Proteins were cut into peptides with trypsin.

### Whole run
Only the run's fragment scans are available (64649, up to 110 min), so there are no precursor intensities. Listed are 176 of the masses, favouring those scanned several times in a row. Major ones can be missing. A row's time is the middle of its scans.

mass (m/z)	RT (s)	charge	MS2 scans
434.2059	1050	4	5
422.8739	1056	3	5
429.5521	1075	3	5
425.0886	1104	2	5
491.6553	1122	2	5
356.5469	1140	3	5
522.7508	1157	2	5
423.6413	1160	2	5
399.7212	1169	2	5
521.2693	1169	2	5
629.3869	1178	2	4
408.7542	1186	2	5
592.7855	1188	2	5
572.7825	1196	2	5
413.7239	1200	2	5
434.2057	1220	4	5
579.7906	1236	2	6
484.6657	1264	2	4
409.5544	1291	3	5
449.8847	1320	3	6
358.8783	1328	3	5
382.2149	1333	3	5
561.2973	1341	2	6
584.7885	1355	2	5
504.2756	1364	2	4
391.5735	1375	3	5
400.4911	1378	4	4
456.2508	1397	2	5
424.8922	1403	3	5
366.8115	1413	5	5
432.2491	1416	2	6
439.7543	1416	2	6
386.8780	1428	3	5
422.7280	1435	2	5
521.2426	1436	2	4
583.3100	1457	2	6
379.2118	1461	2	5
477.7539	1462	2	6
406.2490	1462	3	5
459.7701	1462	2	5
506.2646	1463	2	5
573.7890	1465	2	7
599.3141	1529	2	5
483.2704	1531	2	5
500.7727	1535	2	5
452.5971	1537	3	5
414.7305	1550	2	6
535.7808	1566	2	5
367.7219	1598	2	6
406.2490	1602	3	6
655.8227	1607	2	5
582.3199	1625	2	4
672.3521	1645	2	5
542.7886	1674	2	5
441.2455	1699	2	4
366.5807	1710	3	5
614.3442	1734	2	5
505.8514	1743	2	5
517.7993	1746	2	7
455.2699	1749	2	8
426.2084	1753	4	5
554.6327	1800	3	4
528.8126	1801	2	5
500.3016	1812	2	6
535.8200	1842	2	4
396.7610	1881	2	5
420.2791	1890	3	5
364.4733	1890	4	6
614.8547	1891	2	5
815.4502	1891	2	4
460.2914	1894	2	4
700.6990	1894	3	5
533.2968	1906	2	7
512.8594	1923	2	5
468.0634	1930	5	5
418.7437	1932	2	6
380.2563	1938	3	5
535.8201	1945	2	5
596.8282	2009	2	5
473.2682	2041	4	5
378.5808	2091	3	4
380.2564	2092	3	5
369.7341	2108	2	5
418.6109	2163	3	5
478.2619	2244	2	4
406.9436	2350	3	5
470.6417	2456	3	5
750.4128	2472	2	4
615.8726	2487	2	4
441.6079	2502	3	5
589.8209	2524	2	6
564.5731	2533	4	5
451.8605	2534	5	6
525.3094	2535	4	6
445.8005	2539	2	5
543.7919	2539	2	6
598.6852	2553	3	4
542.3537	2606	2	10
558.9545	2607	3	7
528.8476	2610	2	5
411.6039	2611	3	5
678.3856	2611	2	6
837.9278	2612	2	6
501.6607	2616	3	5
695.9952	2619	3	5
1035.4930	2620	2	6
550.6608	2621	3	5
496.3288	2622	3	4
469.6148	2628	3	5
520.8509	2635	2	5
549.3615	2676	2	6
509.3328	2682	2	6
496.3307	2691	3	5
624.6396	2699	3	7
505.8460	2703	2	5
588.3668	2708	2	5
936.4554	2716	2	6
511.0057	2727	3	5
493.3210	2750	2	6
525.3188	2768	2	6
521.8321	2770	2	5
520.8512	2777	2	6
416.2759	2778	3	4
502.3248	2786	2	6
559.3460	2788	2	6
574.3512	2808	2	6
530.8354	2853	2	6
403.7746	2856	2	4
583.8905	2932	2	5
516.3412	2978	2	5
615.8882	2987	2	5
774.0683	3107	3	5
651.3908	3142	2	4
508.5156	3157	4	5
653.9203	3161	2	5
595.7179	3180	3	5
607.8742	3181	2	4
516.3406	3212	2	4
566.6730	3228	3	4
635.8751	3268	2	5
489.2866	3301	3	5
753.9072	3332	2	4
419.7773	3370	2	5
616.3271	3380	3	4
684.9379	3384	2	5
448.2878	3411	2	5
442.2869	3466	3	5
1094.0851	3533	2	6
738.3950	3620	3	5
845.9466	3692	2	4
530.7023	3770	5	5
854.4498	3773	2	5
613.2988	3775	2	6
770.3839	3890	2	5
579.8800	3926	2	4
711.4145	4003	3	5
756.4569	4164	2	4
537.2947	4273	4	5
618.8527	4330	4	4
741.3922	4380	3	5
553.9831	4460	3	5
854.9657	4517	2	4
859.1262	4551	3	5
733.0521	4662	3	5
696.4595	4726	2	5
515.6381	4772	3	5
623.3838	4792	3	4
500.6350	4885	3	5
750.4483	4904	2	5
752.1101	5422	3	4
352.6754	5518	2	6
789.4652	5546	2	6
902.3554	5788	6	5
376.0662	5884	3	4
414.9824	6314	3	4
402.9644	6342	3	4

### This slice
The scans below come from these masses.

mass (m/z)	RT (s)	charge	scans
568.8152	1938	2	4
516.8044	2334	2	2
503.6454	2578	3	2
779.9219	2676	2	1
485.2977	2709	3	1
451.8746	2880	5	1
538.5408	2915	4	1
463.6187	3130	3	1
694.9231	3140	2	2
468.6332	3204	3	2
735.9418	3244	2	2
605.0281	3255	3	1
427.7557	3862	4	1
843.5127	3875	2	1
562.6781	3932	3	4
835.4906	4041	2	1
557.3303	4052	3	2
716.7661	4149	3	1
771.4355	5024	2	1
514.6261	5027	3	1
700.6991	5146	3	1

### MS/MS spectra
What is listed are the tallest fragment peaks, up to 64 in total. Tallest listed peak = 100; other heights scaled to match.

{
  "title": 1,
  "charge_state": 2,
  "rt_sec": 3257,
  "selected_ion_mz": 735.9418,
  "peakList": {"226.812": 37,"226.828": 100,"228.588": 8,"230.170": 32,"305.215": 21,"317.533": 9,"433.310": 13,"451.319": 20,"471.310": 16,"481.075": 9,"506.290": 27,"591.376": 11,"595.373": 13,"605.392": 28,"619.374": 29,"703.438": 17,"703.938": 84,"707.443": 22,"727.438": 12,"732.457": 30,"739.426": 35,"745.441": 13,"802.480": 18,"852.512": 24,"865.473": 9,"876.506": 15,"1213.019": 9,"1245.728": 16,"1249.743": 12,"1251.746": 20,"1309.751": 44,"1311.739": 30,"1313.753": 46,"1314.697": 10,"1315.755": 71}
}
Suggested sequence: [TMTpro]-SNLLGSSGK[TMTpro]
Confidence in the match: near certain
Assignments: y1 (451.319); y3 (595.373); y5 (739.426); y6 (852.512); b2 (506.290); b3 (619.374); b4 (732.457); b6 (876.506); y1-H2O (433.310); a3 (591.376); cleaved tag (305.215)

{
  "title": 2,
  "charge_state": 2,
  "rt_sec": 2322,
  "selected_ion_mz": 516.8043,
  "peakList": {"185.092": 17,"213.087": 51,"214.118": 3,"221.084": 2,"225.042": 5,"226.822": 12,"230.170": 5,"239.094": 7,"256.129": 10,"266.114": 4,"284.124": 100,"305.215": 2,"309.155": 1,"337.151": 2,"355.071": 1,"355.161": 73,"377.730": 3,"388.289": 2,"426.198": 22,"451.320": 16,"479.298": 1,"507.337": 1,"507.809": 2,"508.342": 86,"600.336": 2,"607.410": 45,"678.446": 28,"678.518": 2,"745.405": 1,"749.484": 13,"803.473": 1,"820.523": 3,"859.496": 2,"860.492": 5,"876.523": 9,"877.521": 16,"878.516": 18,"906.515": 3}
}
Suggested sequence: DPAAVQK[TMTpro]
Confidence in the match: very likely
Assignments: y1 (451.320); y3 (678.446); y4 (749.484); y5 (820.523); b2 (213.087); b3 (284.124); b4 (355.161); b3-H2O (266.114); b4-H2O (337.151); a2 (185.092); a3 (256.129); cleaved tag (305.215)

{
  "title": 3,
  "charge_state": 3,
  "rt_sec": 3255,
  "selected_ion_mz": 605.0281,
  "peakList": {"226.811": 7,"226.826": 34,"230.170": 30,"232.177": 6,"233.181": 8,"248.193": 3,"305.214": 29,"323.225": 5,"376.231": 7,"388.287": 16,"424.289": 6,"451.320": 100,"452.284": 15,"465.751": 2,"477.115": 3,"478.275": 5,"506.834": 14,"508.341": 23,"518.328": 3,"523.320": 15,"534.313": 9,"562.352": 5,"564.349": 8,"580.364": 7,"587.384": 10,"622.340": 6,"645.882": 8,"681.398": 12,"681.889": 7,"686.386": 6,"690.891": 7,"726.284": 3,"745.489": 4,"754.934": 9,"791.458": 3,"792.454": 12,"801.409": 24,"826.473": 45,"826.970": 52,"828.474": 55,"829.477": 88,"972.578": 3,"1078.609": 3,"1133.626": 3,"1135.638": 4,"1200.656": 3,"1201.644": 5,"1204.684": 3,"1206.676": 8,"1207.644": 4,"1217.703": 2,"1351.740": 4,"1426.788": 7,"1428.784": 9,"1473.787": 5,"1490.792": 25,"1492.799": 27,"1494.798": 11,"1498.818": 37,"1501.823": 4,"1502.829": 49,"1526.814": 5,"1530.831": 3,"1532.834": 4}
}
Suggested sequence: [TMTpro]-FAYDK[TMTpro]EK[TMTpro]
Confidence in the match: near certain
Assignments: y1 (451.320); y2 (580.364); y3 2+ (506.834); y4 2+ (564.349); y5 2+ (645.882); y6 2+ (681.398); b1 (452.284); b2 (523.320); b3 (686.386); b4 (801.409); b6 2+ (681.889); y2-H2O (562.352); a1 (424.289); cleaved tag (305.214)

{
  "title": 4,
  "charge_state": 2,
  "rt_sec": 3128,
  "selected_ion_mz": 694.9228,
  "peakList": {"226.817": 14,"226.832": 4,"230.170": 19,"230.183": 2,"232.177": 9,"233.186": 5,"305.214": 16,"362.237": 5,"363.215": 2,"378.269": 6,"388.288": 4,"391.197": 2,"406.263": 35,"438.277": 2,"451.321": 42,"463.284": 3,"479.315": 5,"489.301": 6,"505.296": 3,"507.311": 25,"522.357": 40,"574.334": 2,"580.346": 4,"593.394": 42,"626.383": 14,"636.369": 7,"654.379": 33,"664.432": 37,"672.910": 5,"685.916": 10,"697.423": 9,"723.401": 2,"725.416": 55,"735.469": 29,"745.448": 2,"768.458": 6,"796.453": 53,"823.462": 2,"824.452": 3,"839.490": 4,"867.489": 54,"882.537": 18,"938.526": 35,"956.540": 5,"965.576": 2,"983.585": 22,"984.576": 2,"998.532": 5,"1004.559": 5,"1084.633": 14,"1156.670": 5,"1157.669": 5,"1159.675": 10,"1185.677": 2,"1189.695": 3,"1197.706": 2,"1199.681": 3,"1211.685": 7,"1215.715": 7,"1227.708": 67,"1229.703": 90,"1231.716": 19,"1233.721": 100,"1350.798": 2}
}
Suggested sequence: [TMTpro]-TTFAAAAK[TMTpro]
Confidence in the match: near certain
Assignments: y1 (451.321); y2 (522.357); y3 (593.394); y4 (664.432); y5 (735.469); y6 (882.537); y7 (983.585); b1 (406.263); b2 (507.311); b3 (654.379); b4 (725.416); b5 (796.453); b6 (867.489); b7 (938.526); y7-H2O (965.576); b2-H2O (489.301); b3-H2O (636.369); a1 (378.269); a2 (479.315); a3 (626.383); a4 (697.423); a5 (768.458); a6 (839.490); parent-H2O 2+ (685.916); internal-TFAA (391.197); cleaved tag (305.214)

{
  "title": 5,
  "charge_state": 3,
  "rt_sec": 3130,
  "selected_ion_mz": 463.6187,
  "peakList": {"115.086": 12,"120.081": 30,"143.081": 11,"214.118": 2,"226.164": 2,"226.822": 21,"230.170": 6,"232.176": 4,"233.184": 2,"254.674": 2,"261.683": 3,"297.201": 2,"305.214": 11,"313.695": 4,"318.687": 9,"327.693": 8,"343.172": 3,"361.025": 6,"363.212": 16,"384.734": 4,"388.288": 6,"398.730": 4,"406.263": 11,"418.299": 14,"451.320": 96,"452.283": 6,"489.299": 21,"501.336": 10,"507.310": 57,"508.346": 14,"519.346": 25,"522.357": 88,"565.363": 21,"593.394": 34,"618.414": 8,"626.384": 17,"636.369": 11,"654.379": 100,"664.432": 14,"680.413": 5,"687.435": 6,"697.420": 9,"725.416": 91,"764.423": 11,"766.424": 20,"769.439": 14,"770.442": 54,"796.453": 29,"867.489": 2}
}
The same neutral mass as scan 4, in a different charge state and at about the same time. The peaks in common include that scan's b3, b4, b5, b6, y1, y2, y3 and y4.
Suggested sequence: [TMTpro]-TTFAAAAK[TMTpro]
Confidence in the match: near certain
Assignments: y1 (451.320); y1 2+ (226.164); y2 (522.357); y2 2+ (261.683); y3 (593.394); y3 2+ (297.201); y4 (664.432); b1 (406.263); b2 (507.310); b3 (654.379); b4 (725.416); b5 (796.453); b6 (867.489); b2-H2O (489.299); b3-H2O (636.369); a3 (626.384); a4 (697.420); internal-AA-CO (115.086); internal-AA (143.081); internal-AAA (214.118); imm. F (120.081); cleaved tag (305.214)

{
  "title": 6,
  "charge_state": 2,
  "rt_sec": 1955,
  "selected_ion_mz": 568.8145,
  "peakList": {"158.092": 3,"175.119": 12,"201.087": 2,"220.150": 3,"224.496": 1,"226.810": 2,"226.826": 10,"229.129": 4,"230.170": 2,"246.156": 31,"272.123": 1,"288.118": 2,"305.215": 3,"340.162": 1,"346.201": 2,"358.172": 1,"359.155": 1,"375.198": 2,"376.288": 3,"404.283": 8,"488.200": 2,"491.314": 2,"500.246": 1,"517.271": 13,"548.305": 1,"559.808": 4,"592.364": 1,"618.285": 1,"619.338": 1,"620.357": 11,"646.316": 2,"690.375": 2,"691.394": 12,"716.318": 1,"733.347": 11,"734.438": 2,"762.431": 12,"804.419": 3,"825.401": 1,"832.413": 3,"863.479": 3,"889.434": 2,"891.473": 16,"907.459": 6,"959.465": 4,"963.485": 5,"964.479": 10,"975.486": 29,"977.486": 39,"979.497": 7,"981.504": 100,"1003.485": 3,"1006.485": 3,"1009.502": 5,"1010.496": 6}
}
Suggested sequence: [TMTpro]-VSEAAEAR
Confidence in the match: near certain
Assignments: y1 (175.119); y2 (246.156); y3 (375.198); y5 (517.271); y6 (646.316); y7 (733.347); b1 (404.283); b2 (491.314); b3 (620.357); b4 (691.394); b5 (762.431); b6 (891.473); y1-NH3 (158.092); y2-NH3 (229.129); y3-NH3 (358.172); y5-NH3 (500.246); y7-NH3 (716.318); a1 (376.288); a3 (592.364); a5 (734.438); a6 (863.479); parent-H2O 2+ (559.808); internal-EAA (272.123); internal-SEA (288.118); internal-SEAA (359.155); cleaved tag (305.215)

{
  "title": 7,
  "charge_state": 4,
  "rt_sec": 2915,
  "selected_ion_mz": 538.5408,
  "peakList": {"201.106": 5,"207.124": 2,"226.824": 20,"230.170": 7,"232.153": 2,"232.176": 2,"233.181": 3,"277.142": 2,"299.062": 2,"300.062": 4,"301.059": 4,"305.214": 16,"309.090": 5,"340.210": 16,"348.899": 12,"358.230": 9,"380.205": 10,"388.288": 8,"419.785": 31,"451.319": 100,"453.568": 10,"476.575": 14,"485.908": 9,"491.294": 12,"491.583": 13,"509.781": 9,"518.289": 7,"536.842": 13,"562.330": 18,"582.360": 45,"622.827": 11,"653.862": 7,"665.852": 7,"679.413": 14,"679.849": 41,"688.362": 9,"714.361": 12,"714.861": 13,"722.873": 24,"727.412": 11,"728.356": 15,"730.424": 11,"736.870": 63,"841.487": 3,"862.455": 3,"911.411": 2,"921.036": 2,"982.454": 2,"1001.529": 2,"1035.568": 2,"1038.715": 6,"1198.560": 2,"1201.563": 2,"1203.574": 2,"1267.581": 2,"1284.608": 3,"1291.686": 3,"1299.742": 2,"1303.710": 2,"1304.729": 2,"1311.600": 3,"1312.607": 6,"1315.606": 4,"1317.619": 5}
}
Suggested sequence: [TMTpro]-WAYHRPENNPMK[TMTpro]
Confidence in the match: near certain
Assignments: y1 (451.319); y2 (582.360); y3 (679.413); y3 2+ (340.210); b1 (491.294); b2 (562.330); b4 (862.455); b5 2+ (509.781); b7 2+ (622.827); b8 2+ (679.849); b8 3+ (453.568); b9 2+ (736.870); b9 3+ (491.583); b5-NH3 (1001.529); b9-NH3 2+ (728.356); cleaved tag (305.214)

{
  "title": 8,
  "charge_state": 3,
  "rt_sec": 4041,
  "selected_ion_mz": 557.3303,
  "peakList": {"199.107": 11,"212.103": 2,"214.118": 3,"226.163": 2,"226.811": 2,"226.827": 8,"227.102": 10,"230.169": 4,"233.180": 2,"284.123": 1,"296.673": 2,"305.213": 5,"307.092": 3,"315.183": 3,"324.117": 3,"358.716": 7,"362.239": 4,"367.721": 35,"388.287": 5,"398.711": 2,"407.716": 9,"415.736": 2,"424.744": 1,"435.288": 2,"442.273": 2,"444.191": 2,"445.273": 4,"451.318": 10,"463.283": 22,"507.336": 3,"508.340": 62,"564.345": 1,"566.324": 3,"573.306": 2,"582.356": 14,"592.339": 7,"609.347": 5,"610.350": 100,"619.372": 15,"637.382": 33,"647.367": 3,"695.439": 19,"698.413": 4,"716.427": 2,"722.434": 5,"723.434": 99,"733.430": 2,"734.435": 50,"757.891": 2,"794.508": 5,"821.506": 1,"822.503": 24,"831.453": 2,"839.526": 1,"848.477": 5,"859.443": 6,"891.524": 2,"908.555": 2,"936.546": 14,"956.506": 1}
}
Suggested sequence: [TMTpro]-GTFLVNPEGK[TMTpro]
Confidence in the match: near certain
Assignments: y1 (451.318); y1 2+ (226.163); y2 (508.340); y3 (637.382); y4 (734.435); y4 2+ (367.721); y5 (848.477); y5 2+ (424.744); b1 (362.239); b2 (463.283); b3 (610.350); b4 (723.434); b5 (822.503); b6 (936.546); y3-H2O (619.372); y4-H2O (716.427); y4-H2O 2+ (358.716); y5-NH3 (831.453); y5-H2O 2+ (415.736); b2-H2O (445.273); b3-H2O (592.339); a2 (435.288); a3 (582.356); a4 (695.439); a5 (794.508); a6 (908.555); internal-PE-CO (199.107); internal-NP (212.103); internal-VN (214.118); internal-PE (227.102); internal-PEG (284.123); cleaved tag (305.213)

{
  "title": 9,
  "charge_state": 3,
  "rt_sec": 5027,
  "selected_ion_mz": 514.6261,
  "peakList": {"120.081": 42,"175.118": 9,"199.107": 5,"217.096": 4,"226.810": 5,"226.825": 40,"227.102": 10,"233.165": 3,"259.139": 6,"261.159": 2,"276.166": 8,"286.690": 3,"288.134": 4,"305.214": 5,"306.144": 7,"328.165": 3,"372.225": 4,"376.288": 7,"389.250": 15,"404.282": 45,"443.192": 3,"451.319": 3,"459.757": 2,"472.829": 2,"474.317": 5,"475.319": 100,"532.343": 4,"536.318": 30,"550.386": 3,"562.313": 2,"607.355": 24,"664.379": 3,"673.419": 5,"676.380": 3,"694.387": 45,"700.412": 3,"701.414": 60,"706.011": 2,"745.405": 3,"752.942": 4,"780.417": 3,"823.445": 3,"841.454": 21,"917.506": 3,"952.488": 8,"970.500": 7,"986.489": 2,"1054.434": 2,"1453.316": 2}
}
Suggested sequence: [TMTpro]-VAPEFSAFLTR
Confidence in the match: near certain
Assignments: y1 (175.118); y2 (276.166); y3 (389.250); y4 (536.318); y5 (607.355); y6 (694.387); y7 (841.454); y8 (970.500); b1 (404.282); b2 (475.319); b4 (701.414); y2-NH3 (259.139); y3-NH3 (372.225); y6-H2O (676.380); y7-H2O (823.445); y8-H2O (952.488); b6-H2O (917.506); a1 (376.288); a4 (673.419); internal-PE-CO (199.107); internal-PE (227.102); internal-FL-CO (233.165); internal-FL (261.159); internal-FSA-H2O (288.134); internal-FSA (306.144); imm. F (120.081); cleaved tag (305.214)

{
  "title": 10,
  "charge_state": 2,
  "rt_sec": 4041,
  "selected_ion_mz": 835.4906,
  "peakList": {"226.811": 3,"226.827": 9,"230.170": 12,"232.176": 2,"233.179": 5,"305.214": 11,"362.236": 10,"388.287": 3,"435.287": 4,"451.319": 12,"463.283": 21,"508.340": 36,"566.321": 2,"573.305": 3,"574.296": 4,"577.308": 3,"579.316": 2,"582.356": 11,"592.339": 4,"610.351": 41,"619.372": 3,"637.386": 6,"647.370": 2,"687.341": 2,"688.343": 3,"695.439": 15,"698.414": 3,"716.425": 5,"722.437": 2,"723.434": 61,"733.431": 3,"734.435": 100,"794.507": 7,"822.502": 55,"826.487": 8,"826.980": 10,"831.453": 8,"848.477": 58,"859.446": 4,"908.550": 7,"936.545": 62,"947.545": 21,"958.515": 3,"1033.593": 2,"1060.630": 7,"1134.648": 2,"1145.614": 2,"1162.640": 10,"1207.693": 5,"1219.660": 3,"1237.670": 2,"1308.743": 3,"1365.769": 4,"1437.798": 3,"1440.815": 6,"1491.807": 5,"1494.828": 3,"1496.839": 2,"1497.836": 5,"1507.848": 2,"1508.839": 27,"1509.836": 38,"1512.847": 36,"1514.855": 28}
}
The same neutral mass as scan 8, at another charge and at about the same time. Shared peaks include that scan's b4, b5, b6, y1, y2, y3, y4 and y5.
Suggested sequence: [TMTpro]-GTFLVNPEGK[TMTpro]
Confidence in the match: near certain
Assignments: y1 (451.319); y2 (508.340); y3 (637.386); y4 (734.435); y5 (848.477); y6 (947.545); y7 (1060.630); y8 (1207.693); y9 (1308.743); b1 (362.236); b2 (463.283); b3 (610.351); b4 (723.434); b5 (822.502); b6 (936.545); b7 (1033.593); b8 (1162.640); b9 (1219.660); y3-H2O (619.372); y4-H2O (716.425); y5-NH3 (831.453); b3-H2O (592.339); b8-NH3 (1145.614); a2 (435.287); a3 (582.356); a4 (695.439); a5 (794.507); a6 (908.550); a8 (1134.648); parent-H2O 2+ (826.487); parent-NH3 2+ (826.980); cleaved tag (305.214)

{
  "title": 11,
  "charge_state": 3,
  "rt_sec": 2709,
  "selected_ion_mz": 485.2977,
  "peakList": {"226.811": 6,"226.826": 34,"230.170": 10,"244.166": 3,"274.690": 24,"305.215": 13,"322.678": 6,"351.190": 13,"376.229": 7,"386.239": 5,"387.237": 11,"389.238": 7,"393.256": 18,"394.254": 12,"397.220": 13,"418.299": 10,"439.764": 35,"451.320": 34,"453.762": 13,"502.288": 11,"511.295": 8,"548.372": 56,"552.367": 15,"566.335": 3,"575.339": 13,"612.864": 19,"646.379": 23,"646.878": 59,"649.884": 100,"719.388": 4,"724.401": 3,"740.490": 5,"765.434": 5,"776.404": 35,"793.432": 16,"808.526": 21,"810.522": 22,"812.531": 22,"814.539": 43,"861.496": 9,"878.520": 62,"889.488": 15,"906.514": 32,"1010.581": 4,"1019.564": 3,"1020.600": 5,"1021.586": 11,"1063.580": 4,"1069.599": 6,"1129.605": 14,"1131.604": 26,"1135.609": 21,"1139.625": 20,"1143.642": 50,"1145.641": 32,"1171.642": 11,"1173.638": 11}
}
Suggested sequence: [TMTpro]-RMSGGLPK[TMTpro]
Confidence in the match: likely
Assignments: y1 (451.320); y2 (548.372); y2 2+ (274.690); b5 (793.432); b5 2+ (397.220); b6 (906.514); b6 2+ (453.762); b7 2+ (502.288); b4-NH3 (719.388); b5-NH3 (776.404); b6-NH3 (889.488); a5 (765.434); a6 (878.520); cleaved tag (305.215)

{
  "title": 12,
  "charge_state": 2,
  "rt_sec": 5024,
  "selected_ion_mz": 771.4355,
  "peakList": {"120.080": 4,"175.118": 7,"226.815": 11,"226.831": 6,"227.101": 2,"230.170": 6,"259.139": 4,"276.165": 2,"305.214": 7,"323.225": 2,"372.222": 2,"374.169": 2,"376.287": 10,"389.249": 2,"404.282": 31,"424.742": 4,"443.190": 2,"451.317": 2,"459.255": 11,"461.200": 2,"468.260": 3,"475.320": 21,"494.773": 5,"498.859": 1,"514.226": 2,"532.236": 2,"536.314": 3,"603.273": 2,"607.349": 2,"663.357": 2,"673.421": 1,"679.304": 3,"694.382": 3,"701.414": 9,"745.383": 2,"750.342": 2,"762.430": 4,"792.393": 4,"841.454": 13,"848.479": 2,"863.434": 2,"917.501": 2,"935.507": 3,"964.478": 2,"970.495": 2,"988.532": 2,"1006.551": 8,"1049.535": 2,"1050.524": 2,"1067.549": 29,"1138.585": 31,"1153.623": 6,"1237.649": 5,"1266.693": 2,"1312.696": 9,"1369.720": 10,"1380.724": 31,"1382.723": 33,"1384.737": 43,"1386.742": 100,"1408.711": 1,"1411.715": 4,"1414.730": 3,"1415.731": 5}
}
Same neutral mass as scan 9, at another charge and at about the same time. Recurring here: that scan's y1, y2, y3, y4, y5, y6, y7 and y8.
Suggested sequence: [TMTpro]-VAPEFSAFLTR
Confidence in the match: near certain
Assignments: y1 (175.118); y2 (276.165); y3 (389.249); y4 (536.314); y5 (607.349); y6 (694.382); y7 (841.454); y8 (970.495); y9 (1067.549); y10 (1138.585); b1 (404.282); b2 (475.320); b4 (701.414); b5 (848.479); b6 (935.507); b7 (1006.551); b8 (1153.623); b9 (1266.693); y2-NH3 (259.139); y3-NH3 (372.222); y9-H2O (1049.535); y9-NH3 (1050.524); b6-H2O (917.501); b7-H2O (988.532); a1 (376.287); a4 (673.421); parent-H2O 2+ (762.430); internal-PEF (374.169); internal-PEFS (461.200); internal-PEFSA (532.236); internal-PEFSAF (679.304); imm. F (120.080); cleaved tag (305.214)

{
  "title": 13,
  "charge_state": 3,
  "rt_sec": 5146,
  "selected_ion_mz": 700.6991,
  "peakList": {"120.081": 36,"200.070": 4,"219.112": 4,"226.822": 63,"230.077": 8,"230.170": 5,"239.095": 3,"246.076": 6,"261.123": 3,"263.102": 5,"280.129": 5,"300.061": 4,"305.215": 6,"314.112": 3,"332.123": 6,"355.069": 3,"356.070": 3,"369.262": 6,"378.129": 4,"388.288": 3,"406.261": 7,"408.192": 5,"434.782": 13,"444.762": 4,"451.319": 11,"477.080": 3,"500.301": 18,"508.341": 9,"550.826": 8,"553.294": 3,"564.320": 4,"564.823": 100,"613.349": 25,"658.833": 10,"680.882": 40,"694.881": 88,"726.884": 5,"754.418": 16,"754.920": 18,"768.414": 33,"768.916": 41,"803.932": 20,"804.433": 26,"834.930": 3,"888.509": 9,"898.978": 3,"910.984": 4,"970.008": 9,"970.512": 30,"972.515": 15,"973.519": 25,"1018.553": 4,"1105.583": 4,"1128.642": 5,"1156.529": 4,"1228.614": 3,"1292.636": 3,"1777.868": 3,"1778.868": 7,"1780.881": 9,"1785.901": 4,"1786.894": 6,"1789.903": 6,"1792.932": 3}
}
Suggested sequence: [TMTpro]-K[TMTpro]MMEPYFAVDNF
Confidence in the match: near certain
Assignments: y2 (280.129); b1 2+ (369.262); b2 2+ (434.782); b3 2+ (500.301); b4 (1128.642); b4 2+ (564.823); b5 2+ (613.349); b6 2+ (694.881); b7 2+ (768.414); b8 2+ (803.932); b10 2+ (910.984); y2-NH3 (263.102); y3-NH3 (378.129); internal-FA (219.112); internal-DN (230.077); internal-PY (261.123); internal-PYF (408.192); imm. F (120.081); cleaved tag (305.215); b7 2+ 13C (768.916); b8 2+ 13C (804.433)

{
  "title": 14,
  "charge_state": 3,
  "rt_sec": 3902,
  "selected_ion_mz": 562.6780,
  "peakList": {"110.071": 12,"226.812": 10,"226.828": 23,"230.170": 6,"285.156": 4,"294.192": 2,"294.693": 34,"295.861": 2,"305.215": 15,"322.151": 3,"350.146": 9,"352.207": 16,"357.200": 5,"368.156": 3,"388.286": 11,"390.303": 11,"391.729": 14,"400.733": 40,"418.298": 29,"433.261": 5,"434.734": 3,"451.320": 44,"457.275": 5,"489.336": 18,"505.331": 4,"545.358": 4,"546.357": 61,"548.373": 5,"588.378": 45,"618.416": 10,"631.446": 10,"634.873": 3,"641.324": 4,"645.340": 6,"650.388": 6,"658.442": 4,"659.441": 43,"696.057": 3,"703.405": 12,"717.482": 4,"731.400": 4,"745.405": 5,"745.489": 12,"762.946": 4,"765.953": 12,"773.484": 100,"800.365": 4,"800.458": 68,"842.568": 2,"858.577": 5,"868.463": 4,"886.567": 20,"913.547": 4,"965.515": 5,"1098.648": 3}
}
Suggested sequence: [TMTpro]-IAGINIPDHK[TMTpro]
Confidence in the match: near certain
Assignments: y1 (451.320); y2 (588.378); y2 2+ (294.693); y3 (703.405); y3 2+ (352.207); y4 (800.458); y4 2+ (400.733); y5 (913.547); y5 2+ (457.275); y9 2+ (634.873); b1 (418.298); b2 (489.336); b3 (546.357); b4 (659.441); b5 (773.484); b6 (886.567); b8 (1098.648); y4-H2O 2+ (391.729); a1 (390.303); a4 (631.446); a5 (745.489); a6 (858.577); internal-GIN (285.156); internal-PDH (350.146); imm. H (110.071); cleaved tag (305.215)

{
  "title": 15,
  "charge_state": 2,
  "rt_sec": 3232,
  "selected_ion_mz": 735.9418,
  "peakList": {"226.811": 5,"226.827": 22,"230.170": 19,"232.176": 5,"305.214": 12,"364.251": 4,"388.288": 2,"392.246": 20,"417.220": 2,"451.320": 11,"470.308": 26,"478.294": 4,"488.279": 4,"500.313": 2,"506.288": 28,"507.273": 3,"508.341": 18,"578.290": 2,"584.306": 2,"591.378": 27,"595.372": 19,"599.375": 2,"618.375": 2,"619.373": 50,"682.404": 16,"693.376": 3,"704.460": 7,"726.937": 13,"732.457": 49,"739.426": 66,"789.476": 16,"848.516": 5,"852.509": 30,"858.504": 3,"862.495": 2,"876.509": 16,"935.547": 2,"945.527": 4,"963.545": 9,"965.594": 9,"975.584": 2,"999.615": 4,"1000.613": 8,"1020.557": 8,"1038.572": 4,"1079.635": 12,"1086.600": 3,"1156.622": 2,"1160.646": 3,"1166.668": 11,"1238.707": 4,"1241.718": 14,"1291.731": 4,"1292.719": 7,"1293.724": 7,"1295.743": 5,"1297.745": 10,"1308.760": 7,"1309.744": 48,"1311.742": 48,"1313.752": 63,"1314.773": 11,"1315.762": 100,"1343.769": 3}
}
Same precursor as scan 1 and at about the same time. Shared peaks include that scan's b2, b3, b4, b6, y1, y3, y5 and y6.
Suggested sequence: [TMTpro]-SNLLGSSGK[TMTpro]
Confidence in the match: near certain
Assignments: y1 (451.320); y2 (508.341); y3 (595.372); y4 (682.404); y5 (739.426); y6 (852.509); y7 (965.594); y8 (1079.635); b1 (392.246); b2 (506.288); b3 (619.373); b4 (732.457); b5 (789.476); b6 (876.509); b7 (963.545); b8 (1020.557); b2-H2O (488.279); b6-H2O (858.504); b7-H2O (945.527); a1 (364.251); a2 (478.294); a3 (591.378); a4 (704.460); a6 (848.516); a7 (935.547); parent-H2O 2+ (726.937); cleaved tag (305.214)

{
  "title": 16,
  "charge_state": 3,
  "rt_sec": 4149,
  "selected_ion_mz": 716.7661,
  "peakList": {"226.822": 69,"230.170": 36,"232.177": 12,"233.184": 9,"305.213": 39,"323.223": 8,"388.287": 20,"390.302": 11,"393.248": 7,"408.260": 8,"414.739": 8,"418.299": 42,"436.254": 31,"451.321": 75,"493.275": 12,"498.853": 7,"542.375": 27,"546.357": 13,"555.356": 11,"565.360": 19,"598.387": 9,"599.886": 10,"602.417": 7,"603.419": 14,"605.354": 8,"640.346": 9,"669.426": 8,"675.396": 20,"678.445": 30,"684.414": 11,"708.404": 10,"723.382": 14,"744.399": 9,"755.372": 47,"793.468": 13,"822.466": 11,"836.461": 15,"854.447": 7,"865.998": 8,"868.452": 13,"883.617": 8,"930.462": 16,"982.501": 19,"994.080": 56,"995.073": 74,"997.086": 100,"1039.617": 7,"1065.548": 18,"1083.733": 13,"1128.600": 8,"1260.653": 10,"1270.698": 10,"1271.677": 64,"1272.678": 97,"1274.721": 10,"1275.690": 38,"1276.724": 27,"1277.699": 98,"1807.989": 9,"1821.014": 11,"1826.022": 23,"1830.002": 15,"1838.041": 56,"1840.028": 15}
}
Suggested sequence: [TMTpro]-LQEFQDSLK[TMTpro]K[TMTpro]
Confidence in the match: near certain
Assignments: y1 (451.321); y2 (883.617); y3 2+ (498.853); y4 (1083.733); y4 2+ (542.375); y5 2+ (599.886); y9 2+ (865.998); b1 (418.299); b2 (546.357); b3 (675.396); b4 (822.466); b6 (1065.548); y8-NH3 2+ (793.468); a1 (390.302); cleaved tag (305.213)
Looks chimeric with: [TMTpro]-MGFDLNK[TMTpro], 2+, precursor 716.91. Ions: b2 (493.275); y2 (565.360); b3 (640.346); y3 (678.445); b4 (755.372); b5 (868.452); b6 (982.501)

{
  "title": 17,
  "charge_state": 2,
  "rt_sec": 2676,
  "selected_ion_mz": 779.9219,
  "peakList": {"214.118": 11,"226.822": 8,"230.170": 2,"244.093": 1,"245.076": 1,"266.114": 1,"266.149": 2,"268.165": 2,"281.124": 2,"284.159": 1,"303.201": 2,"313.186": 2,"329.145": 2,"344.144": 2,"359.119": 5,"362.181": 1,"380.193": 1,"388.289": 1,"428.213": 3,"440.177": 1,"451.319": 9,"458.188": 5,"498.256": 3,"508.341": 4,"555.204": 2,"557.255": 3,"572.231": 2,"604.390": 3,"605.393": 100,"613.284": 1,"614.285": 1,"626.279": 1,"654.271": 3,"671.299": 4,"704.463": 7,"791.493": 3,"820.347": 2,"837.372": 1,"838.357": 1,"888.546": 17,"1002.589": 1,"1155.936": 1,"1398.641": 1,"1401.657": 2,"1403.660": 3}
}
Suggested sequence: VNVDENPSVPGK[TMTpro]
Confidence in the match: near certain
Assignments: y1 (451.319); y2 (508.341); y3 (605.393); y4 (704.463); y5 (791.493); y6 (888.546); y7 (1002.589); b2 (214.118); b3 (313.186); b4 (428.213); b5 (557.255); b6 (671.299); b6-NH3 (654.271); b8-H2O (837.372); b8-NH3 (838.357); internal-EN (244.093); internal-DE (245.076); internal-PSV-H2O (266.149); internal-PSV (284.159); internal-NVD (329.145); internal-VDE (344.144); internal-DEN (359.119); internal-NVDE (458.188)

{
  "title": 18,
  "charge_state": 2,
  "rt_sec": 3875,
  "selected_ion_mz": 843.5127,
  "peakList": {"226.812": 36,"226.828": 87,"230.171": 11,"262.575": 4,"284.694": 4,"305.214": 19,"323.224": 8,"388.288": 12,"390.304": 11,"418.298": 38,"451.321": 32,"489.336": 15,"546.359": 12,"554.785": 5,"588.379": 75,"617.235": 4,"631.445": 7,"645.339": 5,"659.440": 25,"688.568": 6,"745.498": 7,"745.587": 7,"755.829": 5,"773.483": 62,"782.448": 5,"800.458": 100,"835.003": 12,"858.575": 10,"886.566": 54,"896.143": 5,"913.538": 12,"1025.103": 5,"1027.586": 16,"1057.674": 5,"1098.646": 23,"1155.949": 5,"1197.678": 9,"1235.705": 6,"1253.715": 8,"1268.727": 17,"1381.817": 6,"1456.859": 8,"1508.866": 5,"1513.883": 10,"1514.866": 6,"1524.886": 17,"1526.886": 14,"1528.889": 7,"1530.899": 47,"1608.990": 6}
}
Same neutral mass as scan 14, in a different charge state and at about the same time. The peaks in common include that scan's b4, b5, b6, b8, y1, y2, y4 and y5.
Suggested sequence: [TMTpro]-IAGINIPDHK[TMTpro]
Confidence in the match: near certain
Assignments: y1 (451.321); y2 (588.379); y4 (800.458); y5 (913.538); y6 (1027.586); y9 (1268.727); b1 (418.298); b2 (489.336); b3 (546.359); b4 (659.440); b5 (773.483); b6 (886.566); b8 (1098.646); b9 (1235.705); y4-H2O (782.448); a1 (390.304); a4 (631.445); a6 (858.575); parent-NH3 2+ (835.003); cleaved tag (305.214)

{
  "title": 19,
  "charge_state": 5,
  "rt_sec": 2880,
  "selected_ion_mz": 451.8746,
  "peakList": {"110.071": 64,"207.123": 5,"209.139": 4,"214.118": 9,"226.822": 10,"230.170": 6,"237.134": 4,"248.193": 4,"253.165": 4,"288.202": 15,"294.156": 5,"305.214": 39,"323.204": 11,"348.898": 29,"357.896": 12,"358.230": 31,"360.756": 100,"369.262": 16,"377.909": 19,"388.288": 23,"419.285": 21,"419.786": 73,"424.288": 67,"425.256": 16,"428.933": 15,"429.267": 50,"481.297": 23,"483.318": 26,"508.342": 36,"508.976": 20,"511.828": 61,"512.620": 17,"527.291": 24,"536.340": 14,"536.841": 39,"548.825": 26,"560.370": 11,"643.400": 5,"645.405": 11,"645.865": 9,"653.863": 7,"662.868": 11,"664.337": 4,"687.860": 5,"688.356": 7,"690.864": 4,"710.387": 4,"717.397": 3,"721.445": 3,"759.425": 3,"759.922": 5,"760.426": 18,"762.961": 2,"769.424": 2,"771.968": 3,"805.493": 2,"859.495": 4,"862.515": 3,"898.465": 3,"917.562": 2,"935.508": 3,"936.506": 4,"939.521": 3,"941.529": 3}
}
Suggested sequence: [TMTpro]-K[TMTpro]VEGHNFDIRK[TMTpro]
Confidence in the match: near certain
Assignments: y3 2+ (360.756); y6 2+ (548.825); y8 2+ (645.865); y9 2+ (710.387); y10 2+ (759.922); b1 2+ (369.262); b3 2+ (483.318); b4 2+ (511.828); b6 3+ (425.256); b8 3+ (512.620); b8-H2O 2+ (759.425); imm. H (110.071); cleaved tag (305.214)

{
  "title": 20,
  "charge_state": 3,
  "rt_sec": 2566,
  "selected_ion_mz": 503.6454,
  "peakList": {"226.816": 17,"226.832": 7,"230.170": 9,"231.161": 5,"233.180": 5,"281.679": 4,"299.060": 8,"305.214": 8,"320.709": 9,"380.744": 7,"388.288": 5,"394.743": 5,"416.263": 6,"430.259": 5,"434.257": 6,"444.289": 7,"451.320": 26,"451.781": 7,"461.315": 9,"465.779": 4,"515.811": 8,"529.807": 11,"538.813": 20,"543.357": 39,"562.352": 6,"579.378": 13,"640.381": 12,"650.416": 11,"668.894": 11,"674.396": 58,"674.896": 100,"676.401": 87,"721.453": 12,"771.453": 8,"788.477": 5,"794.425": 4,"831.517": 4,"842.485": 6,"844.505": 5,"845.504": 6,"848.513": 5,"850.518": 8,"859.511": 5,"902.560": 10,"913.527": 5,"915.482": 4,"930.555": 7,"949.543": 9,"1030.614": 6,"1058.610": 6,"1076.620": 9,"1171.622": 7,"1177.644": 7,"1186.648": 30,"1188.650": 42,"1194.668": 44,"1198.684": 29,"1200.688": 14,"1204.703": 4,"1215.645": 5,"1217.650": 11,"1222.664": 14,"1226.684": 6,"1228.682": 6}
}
Suggested sequence: [TMTpro]-RVPMAAQK[TMTpro]
Confidence in the match: near certain
Assignments: y1 (451.320); y2 (579.378); y3 (650.416); y4 (721.453); y6 (949.543); b1 (461.315); b1 2+ (231.161); b4 (788.477); b4 2+ (394.743); b5 (859.511); b5 2+ (430.259); b6 (930.555); b6 2+ (465.779); b7 (1058.610); b7 2+ (529.807); y2-NH3 (562.352); y2-NH3 2+ (281.679); b2-NH3 (543.357); b3-NH3 2+ (320.709); b4-NH3 (771.453); b5-NH3 (842.485); b6-NH3 (913.527); a5 (831.517); a6 (902.560); a7 (1030.614); cleaved tag (305.214)

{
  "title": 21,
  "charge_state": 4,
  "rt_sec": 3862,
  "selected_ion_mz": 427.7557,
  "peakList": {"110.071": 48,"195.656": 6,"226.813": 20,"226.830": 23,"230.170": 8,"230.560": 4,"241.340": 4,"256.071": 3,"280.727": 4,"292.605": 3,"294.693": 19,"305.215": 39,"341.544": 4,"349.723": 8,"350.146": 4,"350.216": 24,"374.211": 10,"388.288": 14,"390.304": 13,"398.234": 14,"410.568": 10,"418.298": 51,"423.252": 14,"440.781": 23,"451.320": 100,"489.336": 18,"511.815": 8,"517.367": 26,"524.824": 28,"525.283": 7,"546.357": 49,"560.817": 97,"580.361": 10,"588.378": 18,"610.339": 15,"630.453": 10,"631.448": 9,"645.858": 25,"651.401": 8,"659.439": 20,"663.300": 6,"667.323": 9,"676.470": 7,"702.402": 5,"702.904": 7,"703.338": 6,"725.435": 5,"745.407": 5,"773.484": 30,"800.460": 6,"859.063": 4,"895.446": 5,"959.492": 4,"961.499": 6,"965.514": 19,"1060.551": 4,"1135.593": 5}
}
Against scan 14, this peptide measures about 21.98 Da heavier. The peaks in common include that scan's b1, b2, b3, b4, b5, y1, y2 and y2 2+. Shifted by that mass, divided by the ion's charge: that scan's y9 2+ to 645.858.
Suggested sequence: [TMTpro]-IAGINIPDHK[TMTpro] with a sodium ion in place of a proton (+21.982 Da); the site is not settled
Confidence in the match: very likely
Assignments: y1 (451.320); y2 (588.378); y2 2+ (294.693); y6 2+ (525.283); y8 2+ (610.339); y9 2+ (645.858); b1 (418.298); b2 (489.336); b3 (546.357); b4 (659.439); b5 (773.484); a1 (390.304); a4 (631.448); parent-H2O 4+ (423.252); imm. H (110.071); cleaved tag (305.215)

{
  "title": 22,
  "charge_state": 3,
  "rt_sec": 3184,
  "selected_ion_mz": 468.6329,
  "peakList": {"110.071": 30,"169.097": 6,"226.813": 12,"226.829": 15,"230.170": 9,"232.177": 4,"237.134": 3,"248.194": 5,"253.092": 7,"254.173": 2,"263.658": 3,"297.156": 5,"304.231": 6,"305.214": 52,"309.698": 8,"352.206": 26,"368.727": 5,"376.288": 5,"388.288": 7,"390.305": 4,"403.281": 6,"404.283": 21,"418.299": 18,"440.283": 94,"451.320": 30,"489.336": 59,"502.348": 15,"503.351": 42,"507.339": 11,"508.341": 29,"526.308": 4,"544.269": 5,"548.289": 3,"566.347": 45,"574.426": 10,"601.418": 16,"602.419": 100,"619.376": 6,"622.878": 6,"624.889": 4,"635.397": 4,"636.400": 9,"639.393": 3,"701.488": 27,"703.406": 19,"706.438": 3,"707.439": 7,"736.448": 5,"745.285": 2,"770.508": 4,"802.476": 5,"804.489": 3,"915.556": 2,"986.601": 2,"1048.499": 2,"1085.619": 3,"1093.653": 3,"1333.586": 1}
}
Suggested sequence: [TMTpro]-IAIVHDK[TMTpro]
Confidence in the match: near certain
Assignments: y1 (451.320); y2 (566.347); y3 (703.406); y3 2+ (352.206); y4 (802.476); y5 (915.556); y6 (986.601); b1 (418.299); b2 (489.336); b3 (602.419); b4 (701.488); a1 (390.305); a3 (574.426); internal-VH (237.134); internal-HD (253.092); imm. H (110.071); cleaved tag (305.214)
Looks chimeric with: [TMTpro]-VVVPAQGK[TMTpro], 3+, precursor 469.31. Ions: b2 (503.351); y2 (508.341); y3 (636.400); y4 (707.439); b5 (770.508); y5 (804.489)

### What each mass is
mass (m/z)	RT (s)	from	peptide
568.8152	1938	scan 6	[TMTpro]-VSEAAEAR
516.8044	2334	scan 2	DPAAVQK[TMTpro]
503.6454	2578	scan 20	[TMTpro]-RVPMAAQK[TMTpro]
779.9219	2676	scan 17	VNVDENPSVPGK[TMTpro]
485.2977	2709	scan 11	[TMTpro]-RMSGGLPK[TMTpro] (uncertain)
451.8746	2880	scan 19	[TMTpro]-K[TMTpro]VEGHNFDIRK[TMTpro]
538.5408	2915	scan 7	[TMTpro]-WAYHRPENNPMK[TMTpro]
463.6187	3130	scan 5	[TMTpro]-TTFAAAAK[TMTpro]
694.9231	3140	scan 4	[TMTpro]-TTFAAAAK[TMTpro]
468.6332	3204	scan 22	[TMTpro]-IAIVHDK[TMTpro]
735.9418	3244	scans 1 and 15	[TMTpro]-SNLLGSSGK[TMTpro]
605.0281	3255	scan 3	[TMTpro]-FAYDK[TMTpro]EK[TMTpro]
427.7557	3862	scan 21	[TMTpro]-IAGINIPDHK[TMTpro] with a sodium ion in place of a proton (+21.982 Da); the site is not settled
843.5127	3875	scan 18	[TMTpro]-IAGINIPDHK[TMTpro]
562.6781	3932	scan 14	[TMTpro]-IAGINIPDHK[TMTpro]
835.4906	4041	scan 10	[TMTpro]-GTFLVNPEGK[TMTpro]
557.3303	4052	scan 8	[TMTpro]-GTFLVNPEGK[TMTpro]
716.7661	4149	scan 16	[TMTpro]-LQEFQDSLK[TMTpro]K[TMTpro]
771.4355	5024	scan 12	[TMTpro]-VAPEFSAFLTR
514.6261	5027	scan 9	[TMTpro]-VAPEFSAFLTR
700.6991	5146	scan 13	[TMTpro]-K[TMTpro]MMEPYFAVDNF